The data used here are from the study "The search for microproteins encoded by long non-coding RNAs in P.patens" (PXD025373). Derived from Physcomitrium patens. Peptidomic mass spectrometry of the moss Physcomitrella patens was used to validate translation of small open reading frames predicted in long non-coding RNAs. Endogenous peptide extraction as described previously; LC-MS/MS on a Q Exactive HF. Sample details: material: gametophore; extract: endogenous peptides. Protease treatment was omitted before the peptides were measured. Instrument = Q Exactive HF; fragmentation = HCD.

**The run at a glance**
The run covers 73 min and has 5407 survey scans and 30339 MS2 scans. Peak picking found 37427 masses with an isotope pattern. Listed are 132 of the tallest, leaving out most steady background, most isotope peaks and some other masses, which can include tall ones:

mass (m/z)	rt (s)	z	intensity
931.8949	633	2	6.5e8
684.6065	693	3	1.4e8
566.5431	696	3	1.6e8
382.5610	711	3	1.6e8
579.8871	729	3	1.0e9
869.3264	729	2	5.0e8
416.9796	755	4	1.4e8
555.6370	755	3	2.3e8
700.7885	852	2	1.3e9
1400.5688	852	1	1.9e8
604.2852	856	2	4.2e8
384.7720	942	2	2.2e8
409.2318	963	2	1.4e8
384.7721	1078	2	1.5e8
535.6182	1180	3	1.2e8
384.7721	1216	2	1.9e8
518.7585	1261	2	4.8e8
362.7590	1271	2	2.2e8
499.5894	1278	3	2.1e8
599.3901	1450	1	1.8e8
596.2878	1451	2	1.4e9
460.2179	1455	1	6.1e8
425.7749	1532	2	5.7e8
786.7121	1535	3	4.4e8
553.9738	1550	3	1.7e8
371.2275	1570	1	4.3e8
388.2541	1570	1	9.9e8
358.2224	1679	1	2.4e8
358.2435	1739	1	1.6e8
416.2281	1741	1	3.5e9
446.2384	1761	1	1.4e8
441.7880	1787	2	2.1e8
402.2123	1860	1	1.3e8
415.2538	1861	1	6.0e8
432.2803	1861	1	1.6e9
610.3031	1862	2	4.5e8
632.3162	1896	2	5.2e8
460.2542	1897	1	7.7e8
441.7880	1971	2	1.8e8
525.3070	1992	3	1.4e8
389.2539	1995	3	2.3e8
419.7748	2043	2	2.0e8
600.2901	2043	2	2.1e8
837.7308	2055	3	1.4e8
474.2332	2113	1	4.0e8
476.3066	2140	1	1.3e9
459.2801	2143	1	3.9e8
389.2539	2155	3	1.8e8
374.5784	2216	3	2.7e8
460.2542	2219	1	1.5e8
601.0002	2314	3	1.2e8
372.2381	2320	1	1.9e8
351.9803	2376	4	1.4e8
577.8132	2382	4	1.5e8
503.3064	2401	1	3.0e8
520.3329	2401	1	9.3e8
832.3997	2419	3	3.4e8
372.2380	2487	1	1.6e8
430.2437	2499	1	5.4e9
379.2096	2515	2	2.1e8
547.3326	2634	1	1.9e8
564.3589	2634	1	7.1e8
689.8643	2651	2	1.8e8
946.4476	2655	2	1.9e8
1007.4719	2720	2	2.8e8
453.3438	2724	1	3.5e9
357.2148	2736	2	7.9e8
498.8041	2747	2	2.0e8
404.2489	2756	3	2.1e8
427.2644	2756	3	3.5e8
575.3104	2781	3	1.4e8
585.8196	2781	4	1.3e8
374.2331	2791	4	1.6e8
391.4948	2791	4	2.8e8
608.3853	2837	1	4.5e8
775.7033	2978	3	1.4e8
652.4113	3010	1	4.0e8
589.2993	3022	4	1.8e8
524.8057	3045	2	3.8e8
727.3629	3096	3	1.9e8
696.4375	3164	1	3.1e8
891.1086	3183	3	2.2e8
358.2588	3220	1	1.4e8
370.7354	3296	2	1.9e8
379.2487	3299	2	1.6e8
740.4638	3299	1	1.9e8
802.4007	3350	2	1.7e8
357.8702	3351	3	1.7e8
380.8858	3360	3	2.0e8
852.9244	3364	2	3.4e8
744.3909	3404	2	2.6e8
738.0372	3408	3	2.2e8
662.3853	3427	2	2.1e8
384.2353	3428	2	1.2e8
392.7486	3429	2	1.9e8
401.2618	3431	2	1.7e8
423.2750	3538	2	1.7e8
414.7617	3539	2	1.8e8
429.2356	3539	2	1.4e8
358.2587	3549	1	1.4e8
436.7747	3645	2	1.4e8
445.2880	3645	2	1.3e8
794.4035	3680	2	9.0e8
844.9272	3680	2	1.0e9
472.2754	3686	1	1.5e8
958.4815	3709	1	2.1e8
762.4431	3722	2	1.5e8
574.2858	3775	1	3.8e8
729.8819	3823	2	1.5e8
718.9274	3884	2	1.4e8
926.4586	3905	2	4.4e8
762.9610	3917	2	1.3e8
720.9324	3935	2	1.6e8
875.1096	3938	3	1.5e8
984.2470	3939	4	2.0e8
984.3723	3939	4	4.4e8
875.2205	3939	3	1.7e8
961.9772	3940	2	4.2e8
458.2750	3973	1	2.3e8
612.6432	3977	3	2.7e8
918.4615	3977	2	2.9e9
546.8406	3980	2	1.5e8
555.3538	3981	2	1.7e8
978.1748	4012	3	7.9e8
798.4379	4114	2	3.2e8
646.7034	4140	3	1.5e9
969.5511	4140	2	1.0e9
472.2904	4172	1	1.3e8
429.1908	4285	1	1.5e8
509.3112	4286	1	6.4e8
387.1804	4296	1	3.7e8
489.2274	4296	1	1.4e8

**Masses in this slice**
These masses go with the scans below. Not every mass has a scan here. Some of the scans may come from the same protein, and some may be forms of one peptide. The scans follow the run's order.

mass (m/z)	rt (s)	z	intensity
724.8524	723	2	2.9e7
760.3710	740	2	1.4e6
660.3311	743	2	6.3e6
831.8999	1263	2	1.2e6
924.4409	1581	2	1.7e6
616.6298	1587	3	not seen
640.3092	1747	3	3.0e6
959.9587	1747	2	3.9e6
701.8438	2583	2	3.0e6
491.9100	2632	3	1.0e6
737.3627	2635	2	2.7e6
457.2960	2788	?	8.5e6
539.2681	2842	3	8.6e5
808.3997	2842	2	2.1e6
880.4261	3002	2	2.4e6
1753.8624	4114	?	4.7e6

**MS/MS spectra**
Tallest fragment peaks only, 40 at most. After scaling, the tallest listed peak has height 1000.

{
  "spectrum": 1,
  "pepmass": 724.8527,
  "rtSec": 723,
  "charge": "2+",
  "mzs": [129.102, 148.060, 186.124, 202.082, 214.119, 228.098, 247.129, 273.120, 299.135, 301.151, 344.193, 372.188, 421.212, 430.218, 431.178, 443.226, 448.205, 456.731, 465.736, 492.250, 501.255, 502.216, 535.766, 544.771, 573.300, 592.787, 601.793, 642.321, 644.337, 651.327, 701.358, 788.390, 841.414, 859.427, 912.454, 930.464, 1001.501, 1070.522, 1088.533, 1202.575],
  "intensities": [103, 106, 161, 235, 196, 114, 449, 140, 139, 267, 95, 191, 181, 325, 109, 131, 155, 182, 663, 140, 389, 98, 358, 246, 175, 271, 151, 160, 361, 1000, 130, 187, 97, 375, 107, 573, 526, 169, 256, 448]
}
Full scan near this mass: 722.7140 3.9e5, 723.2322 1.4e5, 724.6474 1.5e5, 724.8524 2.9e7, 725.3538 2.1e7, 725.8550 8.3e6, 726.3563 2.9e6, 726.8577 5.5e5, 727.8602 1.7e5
Likeliest peptide: GSTAKQAGSAAASNVE (secure)
From: Uncharacterized protein (LOC112272658, A0A2K1IX92)
Ions assigned: y1 (148.06); y2 (247.13); y4 (448.21); b6 (573.30); b7 (644.34); b8 (701.36); b9 (788.39); b10 (859.43); b10++ (430.22); b11 (930.46); b11++ (465.74); b12 (1001.50); b12++ (501.26); b13 (1088.53); b13++ (544.77); b14 (1202.58); b14++ (601.79); b15++ (651.33); y4-NH3 (431.18); y5-NH3 (502.22); b3-H2O (228.10); b4-H2O (299.14); b10-H2O (841.41); b10-H2O++ (421.21); b11-H2O (912.45); b11-H2O++ (456.73); b12-H2O++ (492.25); b13-H2O (1070.52); b13-H2O++ (535.77); b14-H2O++ (592.79); b15-H2O++ (642.32); internal NV-CO (186.12); internal SN (202.08); internal NV (214.12); internal ASN (273.12); internal SNV (301.15); internal ASNV (372.19)

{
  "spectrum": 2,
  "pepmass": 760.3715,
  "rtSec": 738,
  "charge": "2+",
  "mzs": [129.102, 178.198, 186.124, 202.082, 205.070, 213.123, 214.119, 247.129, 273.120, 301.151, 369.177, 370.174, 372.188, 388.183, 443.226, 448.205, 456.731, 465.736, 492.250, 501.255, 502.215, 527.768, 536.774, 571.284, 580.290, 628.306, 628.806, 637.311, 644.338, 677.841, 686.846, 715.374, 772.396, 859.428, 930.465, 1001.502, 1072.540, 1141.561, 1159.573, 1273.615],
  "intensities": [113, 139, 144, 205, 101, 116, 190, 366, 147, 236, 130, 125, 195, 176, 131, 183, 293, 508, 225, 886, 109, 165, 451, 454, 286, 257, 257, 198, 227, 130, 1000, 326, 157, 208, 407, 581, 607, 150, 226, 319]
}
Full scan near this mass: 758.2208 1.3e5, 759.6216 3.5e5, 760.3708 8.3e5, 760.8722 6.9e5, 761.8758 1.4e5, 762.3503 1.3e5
Against scan 1, the neutral mass is about 71.04 Da heavier. Recurring here: scan 1's y2 and y4. Shifted by that mass: that scan's b6 to 644.34 (b7 here), b7 to 715.37 (b8 here), b8 to 772.40 (b9 here), b9 to 859.43 (b10 here), b10 to 930.47 (b11 here).
Likeliest peptide: AGSTAKQAGSAAASNVE (secure)
From: Uncharacterized protein (LOC112272658, A0A2K1IX92)
Ions assigned: y2 (247.13); y4 (448.21); b5 (388.18); b7 (644.34); b8 (715.37); b9 (772.40); b10 (859.43); b11 (930.47); b11++ (465.74); b12 (1001.50); b12++ (501.26); b13 (1072.54); b13++ (536.77); b14 (1159.57); b14++ (580.29); b15 (1273.62); b15++ (637.31); b16++ (686.85); y5-NH3 (502.22); b5-H2O (370.17); b11-H2O++ (456.73); b12-H2O++ (492.25); b13-H2O++ (527.77); b14-H2O (1141.56); b14-H2O++ (571.28); b15-H2O++ (628.31); b16-H2O++ (677.84); internal NV-CO (186.12); internal SN (202.08); internal NV (214.12); internal ASN (273.12); internal SNV (301.15); internal ASNV (372.19); b15-H2O++ 13C (628.81)

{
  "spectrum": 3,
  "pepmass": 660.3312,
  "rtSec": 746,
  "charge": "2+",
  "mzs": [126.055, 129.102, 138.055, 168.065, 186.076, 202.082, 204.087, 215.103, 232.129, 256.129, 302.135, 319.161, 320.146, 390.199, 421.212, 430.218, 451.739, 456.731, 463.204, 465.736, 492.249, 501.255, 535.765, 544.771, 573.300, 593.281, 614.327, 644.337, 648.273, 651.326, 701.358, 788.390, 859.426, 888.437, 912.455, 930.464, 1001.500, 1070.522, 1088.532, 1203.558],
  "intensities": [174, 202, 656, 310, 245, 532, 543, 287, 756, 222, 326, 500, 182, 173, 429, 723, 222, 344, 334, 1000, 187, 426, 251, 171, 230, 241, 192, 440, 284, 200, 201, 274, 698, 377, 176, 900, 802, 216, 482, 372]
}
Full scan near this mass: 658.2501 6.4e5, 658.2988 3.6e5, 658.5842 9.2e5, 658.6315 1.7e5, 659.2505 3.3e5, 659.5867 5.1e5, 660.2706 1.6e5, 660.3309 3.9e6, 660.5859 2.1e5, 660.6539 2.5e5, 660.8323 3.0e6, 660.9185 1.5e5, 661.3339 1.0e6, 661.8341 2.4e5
Against scan 1, this peptide measures about 129.04 Da lighter. Shared peaks include that scan's b10, b10++, b11, b11++, b12, b12++, b13 and b13++. Moved by the same mass: that scan's y4 to 319.16 (y3 here).
Likeliest peptide: GSTAKQAGSAAASNV (secure)
From: Uncharacterized protein (LOC112272658, A0A2K1IX92)
Ions assigned: y2 (232.13); y3 (319.16); y4 (390.20); b6 (573.30); b7 (644.34); b8 (701.36); b9 (788.39); b10 (859.43); b10++ (430.22); b11 (930.46); b11++ (465.74); b12 (1001.50); b12++ (501.26); b13 (1088.53); b13++ (544.77); y2-NH3 (215.10); y3-NH3 (302.14); b10-H2O++ (421.21); b11-H2O (912.46); b11-H2O++ (456.73); b12-H2O++ (492.25); b13-H2O (1070.52); b13-H2O++ (535.77); b14-NH3++ (593.28); precursor-H2O++ (651.33); internal SN (202.08)

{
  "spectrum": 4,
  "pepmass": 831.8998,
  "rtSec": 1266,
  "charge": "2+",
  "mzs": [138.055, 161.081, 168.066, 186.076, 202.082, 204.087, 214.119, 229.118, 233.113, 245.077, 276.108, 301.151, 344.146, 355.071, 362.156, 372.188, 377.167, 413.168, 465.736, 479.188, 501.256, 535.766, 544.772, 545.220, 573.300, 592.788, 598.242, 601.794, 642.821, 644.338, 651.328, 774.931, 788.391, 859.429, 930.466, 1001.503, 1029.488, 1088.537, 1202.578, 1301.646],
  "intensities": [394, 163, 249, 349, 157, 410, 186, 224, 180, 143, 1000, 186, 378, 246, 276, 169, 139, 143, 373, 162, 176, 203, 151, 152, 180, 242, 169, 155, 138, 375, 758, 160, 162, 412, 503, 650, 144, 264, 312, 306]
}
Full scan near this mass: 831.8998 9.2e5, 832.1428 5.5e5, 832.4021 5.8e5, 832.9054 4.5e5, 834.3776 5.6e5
Against scan 1, the neutral mass is about 214.09 Da heavier. Recurring here: that scan's b11++, b12, b12++, b13, b13++, b14, b14++ and b15++. Shifted by that mass: scan 1's y1 to 362.16 (y3 here).
Likeliest peptide: GSTAKQAGSAAASNVEDV (secure)
From: Uncharacterized protein (LOC112272658, A0A2K1IX92)
Ions assigned: y2 (233.11); y3 (362.16); b6 (573.30); b7 (644.34); b9 (788.39); b10 (859.43); b11 (930.47); b11++ (465.74); b12 (1001.50); b12++ (501.26); b13 (1088.54); b13++ (544.77); b14 (1202.58); b14++ (601.79); b15 (1301.65); b15++ (651.33); y3-H2O (344.15); b13-H2O++ (535.77); b14-H2O++ (592.79); b15-NH3++ (642.82); internal SN (202.08); internal NV (214.12); internal VE (229.12); internal ED (245.08); internal SNV (301.15); internal ASNV (372.19)

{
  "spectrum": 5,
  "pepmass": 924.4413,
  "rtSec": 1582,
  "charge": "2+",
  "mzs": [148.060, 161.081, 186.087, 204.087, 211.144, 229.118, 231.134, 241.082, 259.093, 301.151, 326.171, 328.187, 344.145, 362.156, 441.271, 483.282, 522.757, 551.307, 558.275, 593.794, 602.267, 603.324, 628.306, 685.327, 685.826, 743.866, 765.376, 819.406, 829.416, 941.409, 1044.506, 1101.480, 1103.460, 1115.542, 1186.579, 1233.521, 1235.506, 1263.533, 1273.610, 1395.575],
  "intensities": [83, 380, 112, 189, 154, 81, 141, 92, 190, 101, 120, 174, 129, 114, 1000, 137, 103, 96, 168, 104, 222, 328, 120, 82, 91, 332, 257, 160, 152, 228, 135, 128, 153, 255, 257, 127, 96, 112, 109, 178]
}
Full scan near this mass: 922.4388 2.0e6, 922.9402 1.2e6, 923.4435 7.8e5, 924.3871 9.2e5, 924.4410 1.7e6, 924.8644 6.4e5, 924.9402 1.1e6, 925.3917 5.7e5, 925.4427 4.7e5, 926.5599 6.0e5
Relative to scan 4, the neutral mass is about 185.08 Da heavier. Shared peaks include that scan's y3. Moved by the same mass, divided by the ion's charge: that scan's b7 to 829.42 (b9 here), b10 to 1044.51 (b12 here), b11 to 1115.54 (b13 here), b11++ to 558.28 (b13++ here), b12 to 1186.58 (b14 here).
Likeliest peptide: NAGSTAKQAGSAAASNVEDV (probable)
From: Uncharacterized protein (LOC112272658, A0A2K1IX92)
Ions assigned: y3 (362.16); b2 (186.09); b9 (829.42); b12 (1044.51); b12++ (522.76); b13 (1115.54); b13++ (558.28); b14 (1186.58); b14++ (593.79); b15 (1273.61); b17++ (743.87); y3-H2O (344.15); b15-H2O++ (628.31); b16-H2O++ (685.33); internal SNV (301.15); b16-H2O++ 13C (685.83)

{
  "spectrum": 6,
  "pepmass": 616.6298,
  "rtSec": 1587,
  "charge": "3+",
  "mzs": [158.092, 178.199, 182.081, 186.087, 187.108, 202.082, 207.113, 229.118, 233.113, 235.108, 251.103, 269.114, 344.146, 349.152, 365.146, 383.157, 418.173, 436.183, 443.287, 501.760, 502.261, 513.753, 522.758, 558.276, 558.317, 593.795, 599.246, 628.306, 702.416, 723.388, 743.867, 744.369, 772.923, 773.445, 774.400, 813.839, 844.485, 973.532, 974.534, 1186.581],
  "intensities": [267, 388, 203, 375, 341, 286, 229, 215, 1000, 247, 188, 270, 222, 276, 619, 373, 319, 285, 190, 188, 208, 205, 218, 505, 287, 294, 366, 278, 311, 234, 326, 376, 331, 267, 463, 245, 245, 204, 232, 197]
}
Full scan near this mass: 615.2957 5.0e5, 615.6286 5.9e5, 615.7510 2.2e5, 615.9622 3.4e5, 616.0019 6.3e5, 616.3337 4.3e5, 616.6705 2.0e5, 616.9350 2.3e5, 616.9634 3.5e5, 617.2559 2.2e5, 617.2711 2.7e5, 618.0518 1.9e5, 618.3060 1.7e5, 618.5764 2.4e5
Same neutral mass as scan 5, at another charge and at about the same time. Shared peaks include that scan's b2, b12++, b13++, b14, b14++ and b17++.
Likeliest peptide: NAGSTAKQAGSAAASNVEDV (probable)
From: Uncharacterized protein (LOC112272658, A0A2K1IX92)
Ions assigned: y2 (233.11); b2 (186.09); b12++ (522.76); b13++ (558.28); b14 (1186.58); b14++ (593.80); b17++ (743.87); y3-H2O (344.15); b12-H2O++ (513.75); b15-H2O++ (628.31); a2 (158.09); b17++ 13C (744.37)
Likely also present: SSKVDSVAVEAAGEKVKAA (3+), giving y7 (702.42); b8 (774.40); y9 (844.49); y10 (973.53)

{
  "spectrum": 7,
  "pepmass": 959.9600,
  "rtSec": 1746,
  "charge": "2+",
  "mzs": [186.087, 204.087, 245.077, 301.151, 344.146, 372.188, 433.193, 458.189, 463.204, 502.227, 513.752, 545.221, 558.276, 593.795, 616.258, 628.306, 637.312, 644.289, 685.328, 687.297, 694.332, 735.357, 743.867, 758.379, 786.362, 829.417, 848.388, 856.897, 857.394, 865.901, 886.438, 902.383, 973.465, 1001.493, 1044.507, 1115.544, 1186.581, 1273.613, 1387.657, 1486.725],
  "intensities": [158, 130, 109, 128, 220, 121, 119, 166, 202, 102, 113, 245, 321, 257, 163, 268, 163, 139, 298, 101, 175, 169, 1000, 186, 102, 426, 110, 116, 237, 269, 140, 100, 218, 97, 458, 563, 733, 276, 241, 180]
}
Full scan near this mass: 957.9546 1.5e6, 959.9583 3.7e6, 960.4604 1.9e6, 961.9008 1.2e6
Compared with scan 5, this peptide measures about 71.04 Da heavier. Shared peaks include scan 5's b9, b12, b13, b13++, b14, b14++, b15 and b17++. Shifted by that mass: scan 5's y3 to 433.19 (y4 here).
Likeliest peptide: NAGSTAKQAGSAAASNVEDVA (secure)
From: Uncharacterized protein (LOC112272658, A0A2K1IX92)
Ions assigned: y4 (433.19); b2 (186.09); b6 (502.23); b8 (758.38); b9 (829.42); b10 (886.44); b11 (973.47); b12 (1044.51); b13 (1115.54); b13++ (558.28); b14 (1186.58); b14++ (593.80); b15 (1273.61); b15++ (637.31); b16 (1387.66); b16++ (694.33); b17 (1486.73); b17++ (743.87); b19++ (865.90); y8-H2O (786.36); y9-H2O (857.39); b12-H2O++ (513.75); b16-H2O++ (685.33); b17-NH3++ (735.36); b19-H2O++ (856.90); internal ED (245.08); internal SNV (301.15); internal VED (344.15); internal ASNV (372.19); internal NVED (458.19)

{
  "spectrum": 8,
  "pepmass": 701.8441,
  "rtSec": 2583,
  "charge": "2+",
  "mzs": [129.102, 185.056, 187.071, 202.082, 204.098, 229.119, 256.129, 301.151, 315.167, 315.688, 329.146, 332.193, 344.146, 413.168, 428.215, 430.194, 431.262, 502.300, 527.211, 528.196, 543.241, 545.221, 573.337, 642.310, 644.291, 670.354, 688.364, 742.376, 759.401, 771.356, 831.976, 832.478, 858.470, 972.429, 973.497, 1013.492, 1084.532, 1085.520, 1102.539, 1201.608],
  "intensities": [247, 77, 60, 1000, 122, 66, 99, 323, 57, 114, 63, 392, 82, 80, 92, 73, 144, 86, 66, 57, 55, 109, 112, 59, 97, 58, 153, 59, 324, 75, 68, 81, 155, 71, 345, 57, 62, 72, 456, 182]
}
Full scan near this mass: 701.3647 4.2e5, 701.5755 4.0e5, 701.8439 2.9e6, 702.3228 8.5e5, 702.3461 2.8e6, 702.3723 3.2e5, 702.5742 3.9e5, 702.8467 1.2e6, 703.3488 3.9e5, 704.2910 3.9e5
Likeliest peptide: SNVEDVADAAVKNA (secure)
From: Uncharacterized protein (LOC112272658, A0A2K1IX92)
Ions assigned: y2 (204.10); y3 (332.19); y4 (431.26); y5 (502.30); y6 (573.34); y7 (688.36); y8 (759.40); y9 (858.47); y10 (973.50); y11 (1102.54); y12 (1201.61); b2 (202.08); b3 (301.15); b4 (430.19); b5 (545.22); b6 (644.29); b10 (972.43); y2-NH3 (187.07); y3-NH3 (315.17); y7-H2O (670.35); y8-NH3 (742.38); y11-H2O (1084.53); y11-NH3 (1085.52); b2-NH3 (185.06); b4-NH3 (413.17); b5-H2O (527.21); b5-NH3 (528.20); internal VE (229.12); internal ADAA (329.15); internal VED (344.15)

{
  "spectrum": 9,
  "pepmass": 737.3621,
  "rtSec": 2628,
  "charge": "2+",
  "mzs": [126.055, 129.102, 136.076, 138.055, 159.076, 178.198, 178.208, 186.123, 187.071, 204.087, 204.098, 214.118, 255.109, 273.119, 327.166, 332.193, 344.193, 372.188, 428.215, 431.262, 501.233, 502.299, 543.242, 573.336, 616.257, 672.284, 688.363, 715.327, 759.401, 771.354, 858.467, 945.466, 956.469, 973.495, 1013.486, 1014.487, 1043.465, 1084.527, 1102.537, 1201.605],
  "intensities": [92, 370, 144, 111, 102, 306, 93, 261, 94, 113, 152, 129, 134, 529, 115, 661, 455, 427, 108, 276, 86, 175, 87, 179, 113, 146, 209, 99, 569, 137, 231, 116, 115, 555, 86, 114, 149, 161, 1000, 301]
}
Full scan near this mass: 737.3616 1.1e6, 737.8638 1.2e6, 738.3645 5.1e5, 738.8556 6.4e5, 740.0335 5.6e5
Against scan 8, the neutral mass is about 71.04 Da heavier. Shared peaks include that scan's y5, y6, y7, y8, y9, y10, y11 and y12. Shifted by that mass: that scan's b2 to 273.12 (b3 here), b3 to 372.19 (b4 here), b4 to 501.23 (b5 here), b5 to 616.26 (b6 here), b6 to 715.33 (b7 here).
Likeliest peptide: ASNVEDVADAAVKNA (secure)
From: Uncharacterized protein (LOC112272658, A0A2K1IX92)
Ions assigned: y2 (204.10); y3 (332.19); y4 (431.26); y5 (502.30); y6 (573.34); y7 (688.36); y8 (759.40); y9 (858.47); y10 (973.50); y11 (1102.54); y12 (1201.61); b2 (159.08); b3 (273.12); b4 (372.19); b5 (501.23); b6 (616.26); b7 (715.33); b11 (1043.47); y2-NH3 (187.07); y10-NH3 (956.47); y11-H2O (1084.53); b3-H2O (255.11); a4 (344.19); internal NV-CO (186.12); internal NV (214.12)

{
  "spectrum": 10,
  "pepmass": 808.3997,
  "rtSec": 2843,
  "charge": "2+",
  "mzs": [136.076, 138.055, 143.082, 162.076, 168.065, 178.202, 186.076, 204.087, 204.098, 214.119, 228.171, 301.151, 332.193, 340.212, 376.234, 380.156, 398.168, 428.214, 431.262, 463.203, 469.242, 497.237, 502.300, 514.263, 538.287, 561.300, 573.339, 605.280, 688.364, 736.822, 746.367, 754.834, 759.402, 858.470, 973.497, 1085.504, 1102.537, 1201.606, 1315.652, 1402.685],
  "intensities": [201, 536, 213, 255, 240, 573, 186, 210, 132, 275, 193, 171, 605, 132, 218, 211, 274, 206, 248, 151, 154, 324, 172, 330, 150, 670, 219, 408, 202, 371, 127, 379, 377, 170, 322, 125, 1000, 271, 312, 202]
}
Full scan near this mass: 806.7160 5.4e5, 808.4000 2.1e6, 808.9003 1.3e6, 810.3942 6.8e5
Against scan 9, the neutral mass is about 142.08 Da heavier. Recurring here: scan 9's y5, y6, y7, y8, y9, y10, y11 and y12. Shifted by that mass: that scan's b2 to 301.15 (b4 here), b4 to 514.26 (b6 here).
Likeliest peptide: AAASNVEDVADAAVKNA (secure)
From: Uncharacterized protein (LOC112272658, A0A2K1IX92)
Ions assigned: y2 (204.10); y3 (332.19); y4 (431.26); y5 (502.30); y6 (573.34); y7 (688.36); y8 (759.40); y9 (858.47); y10 (973.50); y11 (1102.54); y12 (1201.61); y13 (1315.65); y14 (1402.69); b2 (143.08); b3 (214.12); b4 (301.15); b6 (514.26); y11-NH3 (1085.50); b5-NH3 (398.17); b6-NH3 (497.24); internal VK (228.17)

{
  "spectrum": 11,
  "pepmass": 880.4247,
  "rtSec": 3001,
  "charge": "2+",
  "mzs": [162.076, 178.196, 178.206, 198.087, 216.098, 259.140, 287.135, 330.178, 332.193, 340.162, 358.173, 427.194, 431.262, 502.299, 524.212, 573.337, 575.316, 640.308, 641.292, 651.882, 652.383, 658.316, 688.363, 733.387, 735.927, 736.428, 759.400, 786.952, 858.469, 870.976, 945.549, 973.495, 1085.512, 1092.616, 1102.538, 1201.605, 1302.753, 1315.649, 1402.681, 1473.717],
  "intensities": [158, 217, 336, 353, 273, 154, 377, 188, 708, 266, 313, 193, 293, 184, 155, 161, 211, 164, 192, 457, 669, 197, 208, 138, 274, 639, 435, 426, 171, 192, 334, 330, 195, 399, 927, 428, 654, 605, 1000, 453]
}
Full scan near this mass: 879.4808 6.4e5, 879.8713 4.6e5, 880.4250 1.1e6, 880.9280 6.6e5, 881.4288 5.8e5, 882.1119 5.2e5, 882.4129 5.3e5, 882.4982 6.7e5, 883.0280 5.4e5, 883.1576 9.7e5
Relative to scan 10, the neutral mass is about 144.05 Da heavier. Recurring here: that scan's y7, y8, y9, y10, y11, y12, y13 and y14. Moved by the same mass: that scan's b2 to 287.14 (b4 here), b3 to 358.17 (b5 here), b6 to 658.32 (b8 here).
Likeliest peptide: GSAAASNVEDVADAAVKNA (secure)
From: Uncharacterized protein (LOC112272658, A0A2K1IX92)
Ions assigned: y3 (332.19); y4 (431.26); y5 (502.30); y6 (573.34); y7 (688.36); y8 (759.40); y9 (858.47); y10 (973.50); y11 (1102.54); y12 (1201.61); y13 (1315.65); y14 (1402.68); y15 (1473.72); b3 (216.10); b4 (287.14); b5 (358.17); b8 (658.32); y11-NH3 (1085.51); b3-H2O (198.09); b5-H2O (340.16); b6-H2O (427.19); b8-H2O (640.31); b8-NH3 (641.29); a4 (259.14); a5 (330.18)

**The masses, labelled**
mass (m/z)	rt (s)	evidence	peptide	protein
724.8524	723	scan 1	GSTAKQAGSAAASNVE	Uncharacterized protein (A0A2K1IX92)
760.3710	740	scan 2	AGSTAKQAGSAAASNVE	Uncharacterized protein (A0A2K1IX92)
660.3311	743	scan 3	GSTAKQAGSAAASNV	Uncharacterized protein (A0A2K1IX92)
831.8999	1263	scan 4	GSTAKQAGSAAASNVEDV	Uncharacterized protein (A0A2K1IX92)
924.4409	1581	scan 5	NAGSTAKQAGSAAASNVEDV	Uncharacterized protein (A0A2K1IX92)
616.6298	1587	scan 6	NAGSTAKQAGSAAASNVEDV	Uncharacterized protein (A0A2K1IX92)
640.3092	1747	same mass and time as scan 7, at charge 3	NAGSTAKQAGSAAASNVEDVA	Uncharacterized protein (A0A2K1IX92)
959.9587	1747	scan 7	NAGSTAKQAGSAAASNVEDVA	Uncharacterized protein (A0A2K1IX92)
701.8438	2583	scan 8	SNVEDVADAAVKNA	Uncharacterized protein (A0A2K1IX92)
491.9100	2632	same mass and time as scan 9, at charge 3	ASNVEDVADAAVKNA	Uncharacterized protein (A0A2K1IX92)
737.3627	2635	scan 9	ASNVEDVADAAVKNA	Uncharacterized protein (A0A2K1IX92)
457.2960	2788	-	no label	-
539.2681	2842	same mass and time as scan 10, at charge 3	AAASNVEDVADAAVKNA	Uncharacterized protein (A0A2K1IX92)
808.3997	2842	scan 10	AAASNVEDVADAAVKNA	Uncharacterized protein (A0A2K1IX92)
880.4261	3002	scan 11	GSAAASNVEDVADAAVKNA	Uncharacterized protein (A0A2K1IX92)
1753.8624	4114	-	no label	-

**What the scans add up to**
- Scans 1, 2, 3, 4, 5, 6, 7, 8, 9, 10 and 11: 10 peptides of Uncharacterized protein (LOC112272658, A0A2K1IX92). These scans cover residues 133-160 of its 278 residues.